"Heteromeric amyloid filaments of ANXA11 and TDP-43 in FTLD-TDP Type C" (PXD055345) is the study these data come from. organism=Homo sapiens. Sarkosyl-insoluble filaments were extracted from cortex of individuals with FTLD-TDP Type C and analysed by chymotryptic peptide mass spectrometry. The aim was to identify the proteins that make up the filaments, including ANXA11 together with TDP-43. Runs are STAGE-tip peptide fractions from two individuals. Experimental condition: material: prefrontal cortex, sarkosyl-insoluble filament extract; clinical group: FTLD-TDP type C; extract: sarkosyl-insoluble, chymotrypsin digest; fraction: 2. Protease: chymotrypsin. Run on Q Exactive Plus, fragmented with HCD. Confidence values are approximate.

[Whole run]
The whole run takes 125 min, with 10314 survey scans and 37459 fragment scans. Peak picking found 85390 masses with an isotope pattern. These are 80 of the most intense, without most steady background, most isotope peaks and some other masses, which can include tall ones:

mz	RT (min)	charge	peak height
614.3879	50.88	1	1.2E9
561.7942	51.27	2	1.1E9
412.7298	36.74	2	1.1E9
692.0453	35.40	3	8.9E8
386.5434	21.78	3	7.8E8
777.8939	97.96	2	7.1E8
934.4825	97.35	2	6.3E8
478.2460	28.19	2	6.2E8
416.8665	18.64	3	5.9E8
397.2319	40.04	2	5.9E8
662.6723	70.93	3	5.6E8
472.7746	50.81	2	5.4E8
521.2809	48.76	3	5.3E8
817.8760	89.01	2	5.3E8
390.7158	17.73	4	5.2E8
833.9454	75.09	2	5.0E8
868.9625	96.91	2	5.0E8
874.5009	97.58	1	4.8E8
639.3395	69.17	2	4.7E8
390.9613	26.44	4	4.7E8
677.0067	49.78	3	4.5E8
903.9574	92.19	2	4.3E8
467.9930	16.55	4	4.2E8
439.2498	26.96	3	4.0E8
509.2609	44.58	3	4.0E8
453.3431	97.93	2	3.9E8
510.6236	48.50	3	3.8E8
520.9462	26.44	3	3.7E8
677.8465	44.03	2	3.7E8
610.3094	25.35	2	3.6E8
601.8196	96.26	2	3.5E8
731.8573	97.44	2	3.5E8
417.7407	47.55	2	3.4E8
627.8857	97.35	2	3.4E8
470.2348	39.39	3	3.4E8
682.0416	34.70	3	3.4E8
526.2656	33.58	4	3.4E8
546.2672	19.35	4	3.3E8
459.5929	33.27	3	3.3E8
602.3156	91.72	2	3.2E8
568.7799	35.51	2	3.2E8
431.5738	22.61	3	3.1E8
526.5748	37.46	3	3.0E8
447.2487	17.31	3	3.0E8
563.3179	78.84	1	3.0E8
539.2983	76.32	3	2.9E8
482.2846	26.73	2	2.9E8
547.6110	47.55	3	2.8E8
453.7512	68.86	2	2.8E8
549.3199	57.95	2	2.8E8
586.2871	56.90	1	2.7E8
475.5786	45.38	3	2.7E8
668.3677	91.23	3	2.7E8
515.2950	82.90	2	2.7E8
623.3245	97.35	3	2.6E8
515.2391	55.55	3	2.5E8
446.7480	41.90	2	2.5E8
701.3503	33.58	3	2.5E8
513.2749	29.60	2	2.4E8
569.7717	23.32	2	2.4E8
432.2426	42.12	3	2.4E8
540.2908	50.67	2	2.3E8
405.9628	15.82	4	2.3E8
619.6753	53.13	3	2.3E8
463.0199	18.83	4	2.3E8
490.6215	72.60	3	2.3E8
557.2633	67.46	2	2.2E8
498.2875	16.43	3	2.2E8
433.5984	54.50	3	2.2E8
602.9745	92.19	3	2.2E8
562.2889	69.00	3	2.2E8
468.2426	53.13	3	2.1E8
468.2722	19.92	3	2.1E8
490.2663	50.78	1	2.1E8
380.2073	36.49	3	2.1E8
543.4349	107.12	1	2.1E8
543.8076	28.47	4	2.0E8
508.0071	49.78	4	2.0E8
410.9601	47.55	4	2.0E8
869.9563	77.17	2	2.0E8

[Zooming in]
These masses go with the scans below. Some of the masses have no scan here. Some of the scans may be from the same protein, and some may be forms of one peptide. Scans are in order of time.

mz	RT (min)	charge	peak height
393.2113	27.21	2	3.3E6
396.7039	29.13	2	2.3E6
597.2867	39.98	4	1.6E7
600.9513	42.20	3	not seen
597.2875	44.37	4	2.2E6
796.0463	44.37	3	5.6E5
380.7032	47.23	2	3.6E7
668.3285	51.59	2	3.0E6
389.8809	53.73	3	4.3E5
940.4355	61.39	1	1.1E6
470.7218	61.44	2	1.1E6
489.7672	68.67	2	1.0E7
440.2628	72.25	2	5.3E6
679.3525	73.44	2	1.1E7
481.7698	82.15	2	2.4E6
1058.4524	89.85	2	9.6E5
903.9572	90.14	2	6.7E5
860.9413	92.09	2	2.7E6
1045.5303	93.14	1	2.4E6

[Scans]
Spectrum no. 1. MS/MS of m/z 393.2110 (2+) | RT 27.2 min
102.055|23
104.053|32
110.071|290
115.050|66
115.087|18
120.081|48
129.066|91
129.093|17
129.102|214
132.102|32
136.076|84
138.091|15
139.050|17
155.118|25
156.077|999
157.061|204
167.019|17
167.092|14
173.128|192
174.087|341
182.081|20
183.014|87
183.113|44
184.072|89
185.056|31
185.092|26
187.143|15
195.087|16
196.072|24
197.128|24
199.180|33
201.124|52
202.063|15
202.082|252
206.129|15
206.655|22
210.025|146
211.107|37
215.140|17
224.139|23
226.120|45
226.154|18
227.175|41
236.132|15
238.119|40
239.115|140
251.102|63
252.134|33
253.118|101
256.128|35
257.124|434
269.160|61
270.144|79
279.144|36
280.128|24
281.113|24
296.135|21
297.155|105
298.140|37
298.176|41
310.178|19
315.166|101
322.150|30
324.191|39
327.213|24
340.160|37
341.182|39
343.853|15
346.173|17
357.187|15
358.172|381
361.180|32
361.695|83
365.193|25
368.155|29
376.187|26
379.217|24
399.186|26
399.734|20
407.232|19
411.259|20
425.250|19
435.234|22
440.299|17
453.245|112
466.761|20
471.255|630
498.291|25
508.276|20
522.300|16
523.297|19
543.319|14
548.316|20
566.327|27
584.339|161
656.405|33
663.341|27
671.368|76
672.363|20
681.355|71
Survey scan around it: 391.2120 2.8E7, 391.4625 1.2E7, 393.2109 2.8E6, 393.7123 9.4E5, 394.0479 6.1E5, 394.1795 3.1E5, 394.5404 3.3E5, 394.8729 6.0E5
Proposed sequence: NSILTTH, 99%
Protein: Tubulin alpha-1B chain (TUBA1B, P68363) (or a close relative)
Peak identities:
156.077,y(1)
257.124,y(2)
358.172,y(3)
471.255,y(4)
236.132,y(4)(2+)
584.339,y(5)
671.368,y(6)
202.082,b(2)
315.166,b(3)
239.115,y(2)-H2O
340.160,y(3)-H2O
453.245,y(4)-H2O
566.327,y(5)-H2O
184.072,b(2)-H2O
185.056,b(2)-NH3
297.155,b(3)-H2O
298.140,b(3)-NH3
174.087,a(2)
173.128,int SI-CO
183.113,int SI-H2O
187.143,int LT-CO
197.128,int LT-H2O
199.180,int IL-CO
201.124,int SI
215.140,int LT
227.175,int IL
110.071,immonium H

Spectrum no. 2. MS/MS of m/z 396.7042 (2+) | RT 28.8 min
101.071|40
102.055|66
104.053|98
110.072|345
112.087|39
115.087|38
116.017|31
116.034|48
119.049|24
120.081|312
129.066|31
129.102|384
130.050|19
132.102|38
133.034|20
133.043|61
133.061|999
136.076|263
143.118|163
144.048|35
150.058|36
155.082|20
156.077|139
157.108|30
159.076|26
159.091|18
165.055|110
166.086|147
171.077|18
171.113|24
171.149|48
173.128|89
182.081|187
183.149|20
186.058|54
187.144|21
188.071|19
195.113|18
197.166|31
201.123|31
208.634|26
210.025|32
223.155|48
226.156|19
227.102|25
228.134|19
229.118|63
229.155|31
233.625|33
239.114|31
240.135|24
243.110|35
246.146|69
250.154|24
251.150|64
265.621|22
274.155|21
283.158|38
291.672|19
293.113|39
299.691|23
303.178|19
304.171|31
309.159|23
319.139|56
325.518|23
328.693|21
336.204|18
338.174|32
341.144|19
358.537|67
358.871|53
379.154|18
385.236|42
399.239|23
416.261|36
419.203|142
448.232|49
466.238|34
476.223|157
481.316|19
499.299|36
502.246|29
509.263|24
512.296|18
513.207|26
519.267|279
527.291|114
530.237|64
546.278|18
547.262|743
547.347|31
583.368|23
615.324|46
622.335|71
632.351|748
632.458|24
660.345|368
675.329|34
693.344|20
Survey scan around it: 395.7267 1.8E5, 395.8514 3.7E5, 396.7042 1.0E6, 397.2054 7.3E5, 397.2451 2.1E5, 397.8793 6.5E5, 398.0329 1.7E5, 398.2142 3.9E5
Proposed sequence: RFDGALN, 99%
Protein: Tubulin alpha-1B chain (TUBA1B, P68363) (or a close relative)
Peak identities:
133.061,y(1)
246.146,y(2)
304.171,b(2)
419.203,b(3)
476.223,b(4)
547.262,b(5)
660.345,b(6)
116.034,y(1)-NH3
228.134,y(2)-H2O
229.118,y(2)-NH3
530.237,b(5)-NH3
265.621,b(5)-NH3(2+)
448.232,a(4)
519.267,a(5)
632.351,a(6)
112.087,immonium R-NH3
120.081,immonium F

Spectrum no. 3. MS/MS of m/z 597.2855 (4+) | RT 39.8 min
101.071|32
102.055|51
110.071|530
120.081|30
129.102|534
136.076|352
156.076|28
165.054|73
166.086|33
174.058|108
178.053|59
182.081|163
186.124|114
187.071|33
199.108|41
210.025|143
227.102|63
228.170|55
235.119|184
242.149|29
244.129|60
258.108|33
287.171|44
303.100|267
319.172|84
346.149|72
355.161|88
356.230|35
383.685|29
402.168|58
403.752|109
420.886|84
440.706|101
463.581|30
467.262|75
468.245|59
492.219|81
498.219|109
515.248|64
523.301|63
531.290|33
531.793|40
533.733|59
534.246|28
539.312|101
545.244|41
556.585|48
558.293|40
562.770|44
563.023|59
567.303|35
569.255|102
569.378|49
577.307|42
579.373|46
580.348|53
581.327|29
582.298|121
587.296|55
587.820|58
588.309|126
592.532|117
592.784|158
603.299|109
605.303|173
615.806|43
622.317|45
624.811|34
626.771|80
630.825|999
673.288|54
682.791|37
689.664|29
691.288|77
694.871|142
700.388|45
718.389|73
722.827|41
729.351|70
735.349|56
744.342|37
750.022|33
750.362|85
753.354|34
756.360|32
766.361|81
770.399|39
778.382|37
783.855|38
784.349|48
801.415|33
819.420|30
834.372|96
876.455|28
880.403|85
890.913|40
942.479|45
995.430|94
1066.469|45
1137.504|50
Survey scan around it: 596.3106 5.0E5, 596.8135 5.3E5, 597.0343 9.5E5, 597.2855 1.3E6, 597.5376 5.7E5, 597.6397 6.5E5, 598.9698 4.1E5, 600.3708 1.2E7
Proposed sequence: HPEQLITGKEDAAN(deam)NYARGHY isolated at M+1, 90%
Protein: Tubulin alpha-1B chain (TUBA1B, P68363) (or a close relative)
Peak identities:
182.081,y(1)
603.299,y(5)
766.361,y(6)
383.685,y(6)(2+)
880.403,y(7)
440.706,y(7)(2+)
995.430,y(8)
498.219,y(8)(2+)
1066.469,y(9)
533.733,y(9)(2+)
1137.504,y(10)
569.255,y(10)(2+)
626.771,y(11)(2+)
691.288,y(12)(2+)
783.855,y(14)(2+)
834.372,y(15)(2+)
556.585,y(15)(3+)
890.913,y(16)(2+)
750.022,y(20)(3+)
562.770,y(20)(4+)
235.119,b(2)
492.219,b(4)
605.303,b(5)
718.389,b(6)
876.455,b(8)
567.303,b(10)(2+)
624.811,b(11)(2+)
753.354,b(14)(2+)
689.664,b(19)(3+)
735.349,b(20)(3+)
346.149,b(3)-H2O
587.296,b(5)-H2O
801.415,b(7)-H2O
558.293,b(10)-H2O(2+)
615.806,b(11)-H2O(2+)
577.307,a(5)
592.532,parent-H2O(4+)
592.784,parent-NH3(4+)
186.124,int GK
187.071,int DA
199.108,int PE-CO
227.102,int PE
242.149,int QL
258.108,int EQ
287.171,int TGK
355.161,int PEQ
468.245,int PEQL
581.327,int PEQLI
101.071,immonium Q
102.055,immonium E
110.071,immonium H
136.076,immonium Y
563.023,y(20)(4+) isotope
750.362,y(20)(3+) isotope

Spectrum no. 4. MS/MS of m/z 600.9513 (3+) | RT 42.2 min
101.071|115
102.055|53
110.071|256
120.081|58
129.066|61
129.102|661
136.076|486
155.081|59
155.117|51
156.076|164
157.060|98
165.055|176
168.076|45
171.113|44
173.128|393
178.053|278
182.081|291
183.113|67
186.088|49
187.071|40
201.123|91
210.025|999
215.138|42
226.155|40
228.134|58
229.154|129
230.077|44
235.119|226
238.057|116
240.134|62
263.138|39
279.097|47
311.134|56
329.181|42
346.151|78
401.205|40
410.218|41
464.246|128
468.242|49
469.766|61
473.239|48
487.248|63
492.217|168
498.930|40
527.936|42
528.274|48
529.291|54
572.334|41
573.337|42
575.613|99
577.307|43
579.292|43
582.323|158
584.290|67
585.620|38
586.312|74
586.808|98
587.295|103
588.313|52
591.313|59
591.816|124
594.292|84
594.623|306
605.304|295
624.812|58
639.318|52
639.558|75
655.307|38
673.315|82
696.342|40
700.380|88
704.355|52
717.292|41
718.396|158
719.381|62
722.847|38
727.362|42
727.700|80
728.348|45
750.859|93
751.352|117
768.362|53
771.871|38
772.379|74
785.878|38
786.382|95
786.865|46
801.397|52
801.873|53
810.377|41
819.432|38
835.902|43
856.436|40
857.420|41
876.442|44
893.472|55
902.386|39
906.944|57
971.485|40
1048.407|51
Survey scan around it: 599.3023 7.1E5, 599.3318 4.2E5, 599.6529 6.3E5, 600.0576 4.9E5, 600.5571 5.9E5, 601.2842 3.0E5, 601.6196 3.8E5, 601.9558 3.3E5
Proposed sequence: HPEQLITGKEDAAN(deam)NY, 60% / HPEQLITGKEDAANN(deam)Y, 25%
The doubt is over which residue is modified.
Protein: Tubulin alpha-1B chain (TUBA1B, P68363) (or a close relative)
Peak identities for the first candidate:
182.081,y(1)
655.307,y(12)(2+)
235.119,b(2)
492.217,b(4)
605.304,b(5)
718.396,b(6)
819.432,b(7)
410.218,b(7)(2+)
876.442,b(8)
624.812,b(11)(2+)
810.377,b(15)(2+)
279.097,y(2)-NH3
346.151,b(3)-H2O
587.295,b(5)-H2O
700.380,b(6)-H2O
801.397,b(15)-H2O(2+)
801.873,b(15)-NH3(2+)
577.307,a(5)
468.242,int PEQL
101.071,immonium Q
102.055,immonium E
110.071,immonium H
136.076,immonium Y

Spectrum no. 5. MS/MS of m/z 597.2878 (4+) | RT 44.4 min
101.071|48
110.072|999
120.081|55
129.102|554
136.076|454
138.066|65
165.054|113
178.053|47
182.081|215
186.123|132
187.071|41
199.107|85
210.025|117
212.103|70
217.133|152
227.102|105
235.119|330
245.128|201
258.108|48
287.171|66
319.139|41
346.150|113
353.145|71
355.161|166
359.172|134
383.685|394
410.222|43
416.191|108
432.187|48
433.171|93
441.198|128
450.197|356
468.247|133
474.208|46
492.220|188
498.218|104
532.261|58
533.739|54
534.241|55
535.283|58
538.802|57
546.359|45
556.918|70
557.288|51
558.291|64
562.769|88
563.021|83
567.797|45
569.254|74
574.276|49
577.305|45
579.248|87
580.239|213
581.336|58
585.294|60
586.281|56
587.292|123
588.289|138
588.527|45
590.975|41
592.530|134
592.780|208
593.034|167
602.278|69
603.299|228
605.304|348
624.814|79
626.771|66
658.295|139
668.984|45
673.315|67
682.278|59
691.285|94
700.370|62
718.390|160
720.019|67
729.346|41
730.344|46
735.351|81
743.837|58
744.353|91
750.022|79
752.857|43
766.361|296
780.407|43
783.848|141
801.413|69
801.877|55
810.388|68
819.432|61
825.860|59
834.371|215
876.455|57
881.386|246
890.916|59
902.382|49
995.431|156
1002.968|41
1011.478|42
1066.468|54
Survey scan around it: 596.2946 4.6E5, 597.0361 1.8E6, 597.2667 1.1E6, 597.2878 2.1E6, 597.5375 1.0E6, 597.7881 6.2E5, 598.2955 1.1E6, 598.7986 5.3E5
Proposed sequence: HPEQLITGKEDAANN(deam)YARGHY isolated at M+1, 90%
Protein: Tubulin alpha-1B chain (TUBA1B, P68363) (or a close relative)
Peak identities:
182.081,y(1)
319.139,y(2)
532.261,y(4)
603.299,y(5)
766.361,y(6)
383.685,y(6)(2+)
881.386,y(7)
441.198,y(7)(2+)
995.431,y(8)
498.218,y(8)(2+)
1066.468,y(9)
533.739,y(9)(2+)
569.254,y(10)(2+)
626.771,y(11)(2+)
691.285,y(12)(2+)
783.848,y(14)(2+)
834.371,y(15)(2+)
890.916,y(16)(2+)
1011.478,y(18)(2+)
750.022,y(20)(3+)
562.769,y(20)(4+)
235.119,b(2)
492.220,b(4)
605.304,b(5)
718.390,b(6)
819.432,b(7)
410.222,b(7)(2+)
876.455,b(8)
624.814,b(11)(2+)
810.388,b(15)(2+)
735.351,b(20)(3+)
682.278,y(12)-H2O(2+)
825.860,y(15)-NH3(2+)
1002.968,y(18)-NH3(2+)
346.150,b(3)-H2O
474.208,b(4)-H2O
587.292,b(5)-H2O
700.370,b(6)-H2O
558.291,b(10)-H2O(2+)
744.353,b(14)-NH3(2+)
801.877,b(15)-NH3(2+)
577.305,a(5)
592.530,parent-H2O(4+)
592.780,parent-NH3(4+)
186.123,int GK
187.071,int DA
199.107,int PE-CO
227.102,int PE
258.108,int EQ
287.171,int TGK
355.161,int PEQ
468.247,int PEQL
101.071,immonium Q
110.072,immonium H
136.076,immonium Y
534.241,y(9)(2+) isotope
563.021,y(20)(4+) isotope
593.034,parent-NH3(4+) isotope

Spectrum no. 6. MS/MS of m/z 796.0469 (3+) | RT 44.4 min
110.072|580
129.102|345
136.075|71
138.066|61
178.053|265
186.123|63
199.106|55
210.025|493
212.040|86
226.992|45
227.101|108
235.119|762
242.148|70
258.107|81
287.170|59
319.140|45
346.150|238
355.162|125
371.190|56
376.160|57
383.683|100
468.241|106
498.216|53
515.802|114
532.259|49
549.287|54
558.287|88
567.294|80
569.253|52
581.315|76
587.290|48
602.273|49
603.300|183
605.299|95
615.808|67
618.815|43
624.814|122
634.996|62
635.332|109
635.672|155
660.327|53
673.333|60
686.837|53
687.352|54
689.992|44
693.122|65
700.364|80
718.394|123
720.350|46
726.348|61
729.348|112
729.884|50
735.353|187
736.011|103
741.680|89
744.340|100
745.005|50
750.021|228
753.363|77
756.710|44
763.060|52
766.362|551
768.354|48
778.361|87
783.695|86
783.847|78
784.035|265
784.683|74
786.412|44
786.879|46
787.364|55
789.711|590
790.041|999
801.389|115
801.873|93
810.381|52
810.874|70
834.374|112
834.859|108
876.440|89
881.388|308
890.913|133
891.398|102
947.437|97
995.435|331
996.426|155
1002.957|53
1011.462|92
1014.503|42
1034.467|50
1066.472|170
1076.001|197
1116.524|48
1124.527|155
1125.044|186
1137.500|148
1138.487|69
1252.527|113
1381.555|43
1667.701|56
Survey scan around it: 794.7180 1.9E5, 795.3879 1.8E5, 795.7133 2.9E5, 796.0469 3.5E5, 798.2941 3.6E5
Proposed sequence: HPEQLITGKEDAANN(deam)YARGHY isolated at M+1, 90%
Protein: Tubulin alpha-1B chain (TUBA1B, P68363) (or a close relative)
Peak identities:
319.140,y(2)
376.160,y(3)
532.259,y(4)
603.300,y(5)
766.362,y(6)
383.683,y(6)(2+)
881.388,y(7)
995.435,y(8)
498.216,y(8)(2+)
1066.472,y(9)
1137.500,y(10)
569.253,y(10)(2+)
1252.527,y(11)
1381.555,y(12)
783.847,y(14)(2+)
834.374,y(15)(2+)
890.913,y(16)(2+)
947.437,y(17)(2+)
1076.001,y(19)(2+)
1124.527,y(20)(2+)
750.021,y(20)(3+)
235.119,b(2)
605.299,b(5)
718.394,b(6)
876.440,b(8)
567.294,b(10)(2+)
624.814,b(11)(2+)
660.327,b(12)(2+)
810.381,b(15)(2+)
1002.957,y(18)-NH3(2+)
346.150,b(3)-H2O
587.290,b(5)-H2O
700.364,b(6)-H2O
558.287,b(10)-H2O(2+)
615.808,b(11)-H2O(2+)
686.837,b(13)-H2O(2+)
801.389,b(15)-H2O(2+)
801.873,b(15)-NH3(2+)
789.711,parent-H2O(3+)
790.041,parent-NH3(3+)
186.123,int GK
199.106,int PE-CO
227.101,int PE
242.148,int QL
258.107,int EQ
287.170,int TGK
355.162,int PEQ
371.190,int EQL
468.241,int PEQL
110.072,immonium H
136.075,immonium Y

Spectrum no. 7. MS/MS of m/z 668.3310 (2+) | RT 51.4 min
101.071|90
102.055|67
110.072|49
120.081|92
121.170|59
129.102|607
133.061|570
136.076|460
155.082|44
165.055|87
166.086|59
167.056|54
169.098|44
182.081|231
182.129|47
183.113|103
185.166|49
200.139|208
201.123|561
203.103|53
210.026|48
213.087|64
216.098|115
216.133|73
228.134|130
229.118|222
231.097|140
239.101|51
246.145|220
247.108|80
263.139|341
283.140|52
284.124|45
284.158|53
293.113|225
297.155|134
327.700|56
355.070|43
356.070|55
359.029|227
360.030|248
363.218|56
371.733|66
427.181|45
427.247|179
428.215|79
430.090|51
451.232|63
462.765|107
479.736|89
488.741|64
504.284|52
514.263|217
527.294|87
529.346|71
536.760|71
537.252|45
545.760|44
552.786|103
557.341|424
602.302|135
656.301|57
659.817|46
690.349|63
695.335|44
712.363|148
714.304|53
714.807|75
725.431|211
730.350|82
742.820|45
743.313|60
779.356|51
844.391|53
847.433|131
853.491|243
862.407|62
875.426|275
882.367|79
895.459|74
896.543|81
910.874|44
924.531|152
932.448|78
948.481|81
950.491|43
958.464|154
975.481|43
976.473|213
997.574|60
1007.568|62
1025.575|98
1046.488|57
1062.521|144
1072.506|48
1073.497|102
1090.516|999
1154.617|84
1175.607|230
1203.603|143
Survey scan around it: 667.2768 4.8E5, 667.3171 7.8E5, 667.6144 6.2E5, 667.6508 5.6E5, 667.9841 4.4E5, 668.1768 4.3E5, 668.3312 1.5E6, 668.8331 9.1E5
Proposed sequence: DIERPTYTNLN, 99%
Protein: Tubulin alpha-1B chain (TUBA1B, P68363) (or a close relative)
Peak identities:
133.061,y(1)
246.145,y(2)
229.118,b(2)
514.263,b(4)
712.363,b(6)
875.426,b(7)
976.473,b(8)
488.741,b(8)(2+)
1090.516,b(9)
545.760,b(9)(2+)
1203.603,b(10)
602.302,b(10)(2+)
228.134,y(2)-H2O
297.155,b(5)-H2O(2+)
695.335,b(6)-NH3
958.464,b(8)-H2O
479.736,b(8)-H2O(2+)
1072.506,b(9)-H2O
1073.497,b(9)-NH3
536.760,b(9)-H2O(2+)
537.252,b(9)-NH3(2+)
201.123,a(2)
847.433,a(7)
948.481,a(8)
1062.521,a(9)
1175.607,a(10)
659.817,parent-NH3(2+)
690.349,int PTYTNL
102.055,immonium E
136.076,immonium Y

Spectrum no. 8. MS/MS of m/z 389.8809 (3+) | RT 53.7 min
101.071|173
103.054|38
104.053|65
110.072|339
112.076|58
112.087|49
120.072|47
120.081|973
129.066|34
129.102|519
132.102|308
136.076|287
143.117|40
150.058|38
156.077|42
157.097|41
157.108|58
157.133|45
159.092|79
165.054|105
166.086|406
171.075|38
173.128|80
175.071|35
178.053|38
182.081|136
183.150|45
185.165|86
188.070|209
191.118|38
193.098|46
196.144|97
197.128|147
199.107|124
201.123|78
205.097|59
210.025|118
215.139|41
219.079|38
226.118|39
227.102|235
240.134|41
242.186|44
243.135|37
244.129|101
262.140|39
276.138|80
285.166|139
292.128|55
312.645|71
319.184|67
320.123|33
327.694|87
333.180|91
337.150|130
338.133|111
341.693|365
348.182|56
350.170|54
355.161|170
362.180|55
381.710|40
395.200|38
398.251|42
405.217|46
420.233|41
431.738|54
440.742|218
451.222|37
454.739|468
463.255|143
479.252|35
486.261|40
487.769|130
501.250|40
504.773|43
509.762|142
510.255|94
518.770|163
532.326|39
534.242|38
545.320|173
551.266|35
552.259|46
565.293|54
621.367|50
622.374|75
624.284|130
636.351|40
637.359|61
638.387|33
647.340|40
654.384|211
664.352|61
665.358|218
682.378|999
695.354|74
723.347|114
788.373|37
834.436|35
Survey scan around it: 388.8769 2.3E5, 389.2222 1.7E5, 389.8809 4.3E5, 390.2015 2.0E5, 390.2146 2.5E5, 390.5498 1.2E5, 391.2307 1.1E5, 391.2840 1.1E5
Proposed sequence: RQLFHPEQL, 50% / RQIFHPEQL, 50%
I/L variants: identical fragment masses.
Protein: Tubulin alpha-1B chain (TUBA1B, P68363) (or a close relative)
Peak identities for the first candidate:
132.102,y(1)
285.166,b(2)
398.251,b(3)
545.320,b(4)
682.378,b(5)
341.693,b(5)(2+)
454.739,b(7)(2+)
518.770,b(8)(2+)
243.135,y(2)-NH3
191.118,b(3)-NH3(2+)
333.180,b(5)-NH3(2+)
381.710,b(6)-NH3(2+)
509.762,b(8)-H2O(2+)
510.255,b(8)-NH3(2+)
654.384,a(5)
337.150,int PEQ-H2O
355.161,int PEQ
101.071,immonium Q
110.072,immonium H
112.087,immonium R-NH3
120.081,immonium F

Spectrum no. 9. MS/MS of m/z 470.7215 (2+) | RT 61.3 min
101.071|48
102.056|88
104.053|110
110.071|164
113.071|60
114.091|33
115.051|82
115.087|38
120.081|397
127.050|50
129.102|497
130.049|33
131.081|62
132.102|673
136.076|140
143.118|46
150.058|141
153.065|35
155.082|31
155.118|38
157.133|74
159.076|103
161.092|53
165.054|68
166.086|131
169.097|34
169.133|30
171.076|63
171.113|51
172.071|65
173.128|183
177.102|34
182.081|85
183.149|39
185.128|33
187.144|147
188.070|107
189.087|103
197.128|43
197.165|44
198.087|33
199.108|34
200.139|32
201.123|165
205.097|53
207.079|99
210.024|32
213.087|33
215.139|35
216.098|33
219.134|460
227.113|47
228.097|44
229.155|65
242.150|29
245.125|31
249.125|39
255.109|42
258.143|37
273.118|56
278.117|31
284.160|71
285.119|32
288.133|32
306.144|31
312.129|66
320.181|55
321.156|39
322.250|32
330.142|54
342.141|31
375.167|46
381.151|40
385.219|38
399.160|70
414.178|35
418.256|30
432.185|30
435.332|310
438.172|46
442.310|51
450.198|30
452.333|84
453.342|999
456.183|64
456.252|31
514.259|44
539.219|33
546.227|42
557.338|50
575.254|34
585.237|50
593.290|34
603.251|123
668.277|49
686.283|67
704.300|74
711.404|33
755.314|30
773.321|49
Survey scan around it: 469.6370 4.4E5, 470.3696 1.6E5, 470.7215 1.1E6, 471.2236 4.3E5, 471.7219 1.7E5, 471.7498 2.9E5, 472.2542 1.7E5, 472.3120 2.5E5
Proposed sequence: GGGTGSGFTSL, 98%
Protein: Tubulin alpha-1B chain (TUBA1B, P68363) (or a close relative)
Peak identities:
132.102,y(1)
219.134,y(2)
320.181,y(3)
115.051,b(2)
172.071,b(3)
273.118,b(4)
330.142,b(5)
114.091,y(1)-H2O
201.123,y(2)-H2O
593.290,y(6)-H2O
255.109,b(4)-H2O
312.129,b(5)-H2O
399.160,b(6)-H2O
456.183,b(7)-H2O
603.251,b(8)-H2O
704.300,b(9)-H2O
245.125,a(4)
198.087,int GGT-H2O
216.098,int GGT
288.133,int GFT-H2O
306.144,int GFT
120.081,immonium F

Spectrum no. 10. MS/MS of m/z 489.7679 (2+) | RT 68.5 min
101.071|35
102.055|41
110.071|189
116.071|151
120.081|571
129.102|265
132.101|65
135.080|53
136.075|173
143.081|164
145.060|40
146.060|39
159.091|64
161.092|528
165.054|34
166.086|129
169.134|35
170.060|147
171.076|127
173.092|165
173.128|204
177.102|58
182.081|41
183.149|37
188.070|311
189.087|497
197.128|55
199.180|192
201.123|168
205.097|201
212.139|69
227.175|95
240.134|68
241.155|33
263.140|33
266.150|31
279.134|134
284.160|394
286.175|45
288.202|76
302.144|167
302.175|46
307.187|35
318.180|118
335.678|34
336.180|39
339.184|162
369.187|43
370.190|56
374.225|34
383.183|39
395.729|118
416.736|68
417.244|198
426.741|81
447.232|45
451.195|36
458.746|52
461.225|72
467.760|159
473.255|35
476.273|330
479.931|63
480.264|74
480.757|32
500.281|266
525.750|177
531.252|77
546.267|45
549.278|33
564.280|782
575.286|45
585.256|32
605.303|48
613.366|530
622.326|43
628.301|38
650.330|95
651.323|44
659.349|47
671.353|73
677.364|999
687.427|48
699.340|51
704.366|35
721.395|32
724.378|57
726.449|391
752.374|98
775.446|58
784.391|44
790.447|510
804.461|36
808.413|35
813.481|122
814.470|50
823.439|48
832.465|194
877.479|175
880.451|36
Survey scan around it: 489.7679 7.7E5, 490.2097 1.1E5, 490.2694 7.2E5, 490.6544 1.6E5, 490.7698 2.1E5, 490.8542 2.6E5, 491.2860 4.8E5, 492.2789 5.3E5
Proposed sequence: TSLLM(ox)ERL, 99%
Protein: Tubulin alpha-1B chain (TUBA1B, P68363) (or a close relative)
Peak identities:
132.101,y(1)
288.202,y(2)
417.244,y(3)
564.280,y(4)
677.364,y(5)
339.184,y(5)(2+)
790.447,y(6)
395.729,y(6)(2+)
877.479,y(7)
189.087,b(2)
500.281,y(4)-CH4SO
546.267,y(4)-H2O
613.366,y(5)-CH4SO
659.349,y(5)-H2O
307.187,y(5)-CH4SO(2+)
726.449,y(6)-CH4SO
813.481,y(7)-CH4SO
171.076,b(2)-H2O
284.160,b(3)-H2O
161.092,a(2)
480.757,parent-H2O(2+)
102.055,immonium E

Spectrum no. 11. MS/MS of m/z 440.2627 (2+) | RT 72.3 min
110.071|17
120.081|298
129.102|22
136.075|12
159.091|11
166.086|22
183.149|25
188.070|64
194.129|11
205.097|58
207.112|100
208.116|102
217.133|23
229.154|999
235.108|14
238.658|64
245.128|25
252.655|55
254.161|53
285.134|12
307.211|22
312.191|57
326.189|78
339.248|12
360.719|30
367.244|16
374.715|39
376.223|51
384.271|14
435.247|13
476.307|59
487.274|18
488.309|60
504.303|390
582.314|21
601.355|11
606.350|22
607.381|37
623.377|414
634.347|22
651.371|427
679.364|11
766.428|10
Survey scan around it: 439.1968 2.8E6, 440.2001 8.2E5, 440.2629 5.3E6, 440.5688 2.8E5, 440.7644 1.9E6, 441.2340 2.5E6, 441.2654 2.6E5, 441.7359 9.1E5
Proposed sequence: PRIHFPL, 98%
Protein: Tubulin alpha-1B chain (TUBA1B, P68363) (or a close relative)
Peak identities:
229.154,y(2)
376.223,y(3)
254.161,b(2)
367.244,b(3)
504.303,b(4)
252.655,b(4)(2+)
651.371,b(5)
326.189,b(5)(2+)
374.715,b(6)(2+)
487.274,b(4)-NH3
634.347,b(5)-NH3
339.248,a(3)
476.307,a(4)
623.377,a(5)
217.133,int FP-CO
245.128,int FP
285.134,int HF
110.071,immonium H
120.081,immonium F

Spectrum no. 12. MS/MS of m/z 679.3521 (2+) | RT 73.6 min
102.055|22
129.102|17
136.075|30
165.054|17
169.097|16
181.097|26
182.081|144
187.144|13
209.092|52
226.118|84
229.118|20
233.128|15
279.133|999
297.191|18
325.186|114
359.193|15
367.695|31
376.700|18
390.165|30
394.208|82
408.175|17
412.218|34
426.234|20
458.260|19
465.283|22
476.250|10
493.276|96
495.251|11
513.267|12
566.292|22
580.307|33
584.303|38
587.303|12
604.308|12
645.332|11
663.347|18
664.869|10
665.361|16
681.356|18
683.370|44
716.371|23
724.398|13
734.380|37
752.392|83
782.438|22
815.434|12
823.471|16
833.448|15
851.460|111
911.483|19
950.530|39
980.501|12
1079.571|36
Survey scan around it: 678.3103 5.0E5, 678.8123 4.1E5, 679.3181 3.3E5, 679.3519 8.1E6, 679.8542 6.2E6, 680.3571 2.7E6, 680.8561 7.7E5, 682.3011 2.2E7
Proposed sequence: PAPQVSTAVVEPY, 99%
Protein: Tubulin alpha-1B chain (TUBA1B, P68363) (or a close relative)
Peak identities:
182.081,y(1)
279.133,y(2)
408.175,y(3)
169.097,b(2)
394.208,b(4)
493.276,b(5)
580.307,b(6)
681.356,b(7)
752.392,b(8)
851.460,b(9)
950.530,b(10)
1079.571,b(11)
390.165,y(3)-H2O
476.250,b(5)-NH3
663.347,b(7)-H2O
734.380,b(8)-H2O
833.448,b(9)-H2O
465.283,a(5)
724.398,a(8)
823.471,a(9)
226.118,int PQ
229.118,int VE
325.186,int PQV
359.193,int VSTA
412.218,int PQVS
513.267,int PQVST
584.303,int PQVSTA
102.055,immonium E
136.075,immonium Y

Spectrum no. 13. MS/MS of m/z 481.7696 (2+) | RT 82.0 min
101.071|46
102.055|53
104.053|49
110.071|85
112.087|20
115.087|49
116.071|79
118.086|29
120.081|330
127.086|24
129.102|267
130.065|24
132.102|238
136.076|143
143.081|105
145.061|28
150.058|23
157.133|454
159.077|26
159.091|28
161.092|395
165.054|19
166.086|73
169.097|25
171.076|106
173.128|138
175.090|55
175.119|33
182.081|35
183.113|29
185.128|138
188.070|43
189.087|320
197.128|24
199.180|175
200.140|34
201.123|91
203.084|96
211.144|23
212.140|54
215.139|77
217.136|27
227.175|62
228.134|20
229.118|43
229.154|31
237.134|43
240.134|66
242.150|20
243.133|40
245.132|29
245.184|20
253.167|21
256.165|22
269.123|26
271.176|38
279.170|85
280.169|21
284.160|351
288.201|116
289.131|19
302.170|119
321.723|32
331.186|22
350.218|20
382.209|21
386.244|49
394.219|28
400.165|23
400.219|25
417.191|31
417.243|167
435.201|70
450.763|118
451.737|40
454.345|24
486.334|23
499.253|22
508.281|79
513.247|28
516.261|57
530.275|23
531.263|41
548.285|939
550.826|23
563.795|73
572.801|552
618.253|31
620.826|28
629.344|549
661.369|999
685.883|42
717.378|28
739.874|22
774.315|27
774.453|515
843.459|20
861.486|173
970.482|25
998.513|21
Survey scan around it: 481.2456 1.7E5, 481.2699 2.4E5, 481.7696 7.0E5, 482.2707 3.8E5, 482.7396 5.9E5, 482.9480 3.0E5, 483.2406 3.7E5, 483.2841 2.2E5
Relative to scan 10, this peptide measures about 16.00 Da lighter. The peaks in common include scan 10's b(2), y(1), y(2) and y(3). Moved by the same mass, divided by the ion's charge: that scan's y(4) to 548.285, y(5) to 661.369, y(5)(2+) to 331.186, y(6) to 774.453, y(7) to 861.486.
Proposed sequence: TSLLMERL, 99%
Protein: Tubulin alpha-1B chain (TUBA1B, P68363) (or a close relative)
Peak identities:
132.102,y(1)
288.201,y(2)
417.243,y(3)
548.285,y(4)
661.369,y(5)
331.186,y(5)(2+)
774.453,y(6)
861.486,y(7)
189.087,b(2)
302.170,b(3)
271.176,y(2)-NH3
400.219,y(3)-NH3
530.275,y(4)-H2O
531.263,y(4)-NH3
171.076,b(2)-H2O
284.160,b(3)-H2O
161.092,a(2)
173.128,int SL-CO
183.113,int SL-H2O
199.180,int LL-CO
201.123,int SL
217.136,int LM-CO
227.175,int LL
245.132,int LM
417.191,int MER
102.055,immonium E
104.053,immonium M
112.087,immonium R-NH3

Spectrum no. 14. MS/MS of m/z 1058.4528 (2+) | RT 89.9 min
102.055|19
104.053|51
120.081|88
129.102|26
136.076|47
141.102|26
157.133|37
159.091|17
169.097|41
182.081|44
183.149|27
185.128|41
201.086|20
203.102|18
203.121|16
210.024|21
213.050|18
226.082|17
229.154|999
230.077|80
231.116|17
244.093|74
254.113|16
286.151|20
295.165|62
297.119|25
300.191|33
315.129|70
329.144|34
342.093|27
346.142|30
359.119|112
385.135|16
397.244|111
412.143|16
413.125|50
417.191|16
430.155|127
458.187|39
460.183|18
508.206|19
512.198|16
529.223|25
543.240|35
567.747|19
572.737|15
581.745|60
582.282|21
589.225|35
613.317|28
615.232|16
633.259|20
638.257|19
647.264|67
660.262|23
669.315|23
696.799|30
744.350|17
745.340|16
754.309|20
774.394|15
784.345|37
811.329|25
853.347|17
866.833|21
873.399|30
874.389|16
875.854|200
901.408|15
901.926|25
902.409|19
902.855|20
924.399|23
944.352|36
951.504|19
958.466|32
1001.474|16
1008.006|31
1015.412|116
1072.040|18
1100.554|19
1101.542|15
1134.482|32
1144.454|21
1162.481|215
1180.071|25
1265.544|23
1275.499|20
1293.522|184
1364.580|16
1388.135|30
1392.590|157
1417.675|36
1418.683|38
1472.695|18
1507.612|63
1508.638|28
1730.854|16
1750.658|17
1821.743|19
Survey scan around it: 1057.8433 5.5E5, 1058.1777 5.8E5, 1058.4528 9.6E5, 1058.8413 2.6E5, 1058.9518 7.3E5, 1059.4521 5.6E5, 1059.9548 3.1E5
Proposed sequence: TTLEHSDC(cam)AFMVDNEAIY, 99%
Protein: Tubulin alpha-1B chain (TUBA1B, P68363) (or a close relative)
Peak identities:
182.081,y(1)
295.165,y(2)
203.102,b(2)
582.282,b(5)
669.315,b(6)
784.345,b(7)
1015.412,b(9)
508.206,b(9)(2+)
1162.481,b(10)
581.745,b(10)(2+)
1293.522,b(11)
647.264,b(11)(2+)
1392.590,b(12)
696.799,b(12)(2+)
1507.612,b(13)
754.309,b(13)(2+)
811.329,b(14)(2+)
875.854,b(15)(2+)
1821.743,b(16)
572.737,b(10)-H2O(2+)
1275.499,b(11)-H2O
638.257,b(11)-H2O(2+)
902.855,b(16)-NH3(2+)
1134.482,a(10)
297.119,int NEA-H2O
315.129,int NEA
329.144,int VDN
346.142,int MVD
359.119,int DNE
430.155,int DNEA
458.187,int VDNE
460.183,int MVDN
102.055,immonium E
104.053,immonium M
120.081,immonium F
136.076,immonium Y

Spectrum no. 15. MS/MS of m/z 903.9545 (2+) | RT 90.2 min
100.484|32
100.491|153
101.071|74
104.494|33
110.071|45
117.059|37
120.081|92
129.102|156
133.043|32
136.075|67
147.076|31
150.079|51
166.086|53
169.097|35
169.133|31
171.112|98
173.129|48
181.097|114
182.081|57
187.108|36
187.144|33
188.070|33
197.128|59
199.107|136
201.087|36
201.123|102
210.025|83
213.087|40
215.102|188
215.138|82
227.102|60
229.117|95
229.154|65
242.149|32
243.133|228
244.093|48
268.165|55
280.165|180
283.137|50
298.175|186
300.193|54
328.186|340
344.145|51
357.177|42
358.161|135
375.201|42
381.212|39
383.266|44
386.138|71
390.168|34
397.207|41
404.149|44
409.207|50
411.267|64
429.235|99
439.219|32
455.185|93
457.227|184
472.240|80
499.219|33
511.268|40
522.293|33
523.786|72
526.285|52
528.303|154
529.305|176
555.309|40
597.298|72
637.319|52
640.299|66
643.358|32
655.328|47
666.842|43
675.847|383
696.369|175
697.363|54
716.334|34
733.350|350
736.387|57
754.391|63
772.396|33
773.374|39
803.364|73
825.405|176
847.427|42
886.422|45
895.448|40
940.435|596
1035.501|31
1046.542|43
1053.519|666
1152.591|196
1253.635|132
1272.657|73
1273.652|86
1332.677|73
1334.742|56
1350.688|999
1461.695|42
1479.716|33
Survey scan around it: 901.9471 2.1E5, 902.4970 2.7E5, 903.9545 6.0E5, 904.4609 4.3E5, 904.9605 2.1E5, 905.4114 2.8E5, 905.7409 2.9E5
Proposed sequence: VDLEPTVIDEVRTGTY, 99%
Protein: Tubulin alpha-1B chain (TUBA1B, P68363) (or a close relative)
Peak identities:
182.081,y(1)
597.298,y(5)
696.369,y(6)
825.405,y(7)
940.435,y(8)
1053.519,y(9)
1152.591,y(10)
1253.635,y(11)
1350.688,y(12)
675.847,y(12)(2+)
215.102,b(2)
328.186,b(3)
457.227,b(4)
655.328,b(6)
754.391,b(7)
1035.501,y(9)-H2O
1332.677,y(12)-H2O
666.842,y(12)-H2O(2+)
439.219,b(4)-H2O
637.319,b(6)-H2O
736.387,b(7)-H2O
187.108,a(2)
300.193,a(3)
429.235,a(4)
895.448,parent-NH3(2+)
171.112,int PT-CO
173.129,int TV-CO
181.097,int PT-H2O
199.107,int PT
201.123,int TV
215.138,int LE-CO
227.102,int EP
229.117,int DL
243.133,int LE
280.165,int PTV-H2O
298.175,int PTV
344.145,int DEV
358.161,int DLE
526.285,int PTVID
136.075,immonium Y

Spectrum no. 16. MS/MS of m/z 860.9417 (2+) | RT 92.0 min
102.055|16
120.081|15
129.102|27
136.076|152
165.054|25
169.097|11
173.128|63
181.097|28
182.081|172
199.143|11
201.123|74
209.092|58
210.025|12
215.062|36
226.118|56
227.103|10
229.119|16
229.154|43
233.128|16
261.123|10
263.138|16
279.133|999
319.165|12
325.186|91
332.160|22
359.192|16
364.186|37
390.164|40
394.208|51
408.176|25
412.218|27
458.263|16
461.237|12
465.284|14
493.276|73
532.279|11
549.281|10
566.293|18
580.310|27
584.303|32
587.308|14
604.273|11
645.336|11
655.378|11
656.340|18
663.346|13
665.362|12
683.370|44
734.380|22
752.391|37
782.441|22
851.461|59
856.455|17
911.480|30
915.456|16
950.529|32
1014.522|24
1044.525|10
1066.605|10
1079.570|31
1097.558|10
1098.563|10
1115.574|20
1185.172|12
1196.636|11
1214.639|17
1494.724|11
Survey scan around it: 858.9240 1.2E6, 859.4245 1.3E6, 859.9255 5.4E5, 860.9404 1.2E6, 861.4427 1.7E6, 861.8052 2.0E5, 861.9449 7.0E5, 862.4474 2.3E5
Relative to scan 12, the neutral mass is about 363.18 Da heavier. The peaks in common include that scan's y(1), y(2) and y(3). Shifted by that mass: that scan's b(2) to 532.279 (b(5) here), b(5) to 856.455 (b(8) here), b(7) to 1044.525 (b(10) here), b(8) to 1115.574 (b(11) here), b(9) to 1214.639 (b(12) here).
Proposed sequence: SIYPAPQVSTAVVEPY, 99%
Protein: Tubulin alpha-1B chain (TUBA1B, P68363) (or a close relative)
Peak identities:
182.081,y(1)
279.133,y(2)
408.176,y(3)
201.123,b(2)
364.186,b(3)
461.237,b(4)
532.279,b(5)
856.455,b(8)
1044.525,b(10)
1115.574,b(11)
1214.639,b(12)
261.123,y(2)-H2O
390.164,y(3)-H2O
1097.558,b(11)-H2O
1196.636,b(12)-H2O
173.128,a(2)
169.097,int PA
199.143,int VV
209.092,int EP-H2O
226.118,int PQ
227.103,int EP
229.119,int VE
325.186,int PQV
332.160,int YPA
359.192,int VSTA
394.208,int PAPQ
412.218,int PQVS
493.276,int PAPQV
580.310,int PAPQVS
584.303,int PQVSTA
102.055,immonium E
136.076,immonium Y
1098.563,b(11)-H2O isotope

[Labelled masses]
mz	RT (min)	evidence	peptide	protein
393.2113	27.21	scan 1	NSILTTH	TUBA1B (or a close relative)
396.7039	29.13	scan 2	RFDGALN	TUBA1B (or a close relative)
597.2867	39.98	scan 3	HPEQLITGKEDAAN(deam)NYARGHY isolated at M+1	TUBA1B (or a close relative)
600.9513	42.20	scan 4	HPEQLITGKEDAAN(deam)NY (site uncertain)	TUBA1B (or a close relative)
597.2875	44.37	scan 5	HPEQLITGKEDAANN(deam)YARGHY isolated at M+1	TUBA1B (or a close relative)
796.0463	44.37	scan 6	HPEQLITGKEDAANN(deam)YARGHY isolated at M+1	TUBA1B (or a close relative)
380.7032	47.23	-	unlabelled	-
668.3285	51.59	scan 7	DIERPTYTNLN	TUBA1B (or a close relative)
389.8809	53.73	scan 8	RQLFHPEQL (I or L uncertain)	TUBA1B (or a close relative)
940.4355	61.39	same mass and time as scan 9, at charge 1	GGGTGSGFTSL	TUBA1B (or a close relative)
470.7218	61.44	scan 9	GGGTGSGFTSL	TUBA1B (or a close relative)
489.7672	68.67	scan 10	TSLLM(ox)ERL	TUBA1B (or a close relative)
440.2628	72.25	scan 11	PRIHFPL	TUBA1B (or a close relative)
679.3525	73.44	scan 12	PAPQVSTAVVEPY	TUBA1B (or a close relative)
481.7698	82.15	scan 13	TSLLMERL	TUBA1B (or a close relative)
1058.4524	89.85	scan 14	TTLEHSDC(cam)AFMVDNEAIY	TUBA1B (or a close relative)
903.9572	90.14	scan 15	VDLEPTVIDEVRTGTY	TUBA1B (or a close relative)
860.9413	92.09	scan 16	SIYPAPQVSTAVVEPY	TUBA1B (or a close relative)
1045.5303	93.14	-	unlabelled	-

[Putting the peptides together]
- Scans 1, 2, 3, 4, 5, 6, 7, 8, 9, 10, 11, 12, 13, 14, 15 and 16: 13 peptides of Tubulin alpha-1B chain (TUBA1B, P68363). These scans cover residues 68-108, 142-157, 170-210, 218-228, 243-249 and 263-269 of its 451 residues. Each could also come from a close relative.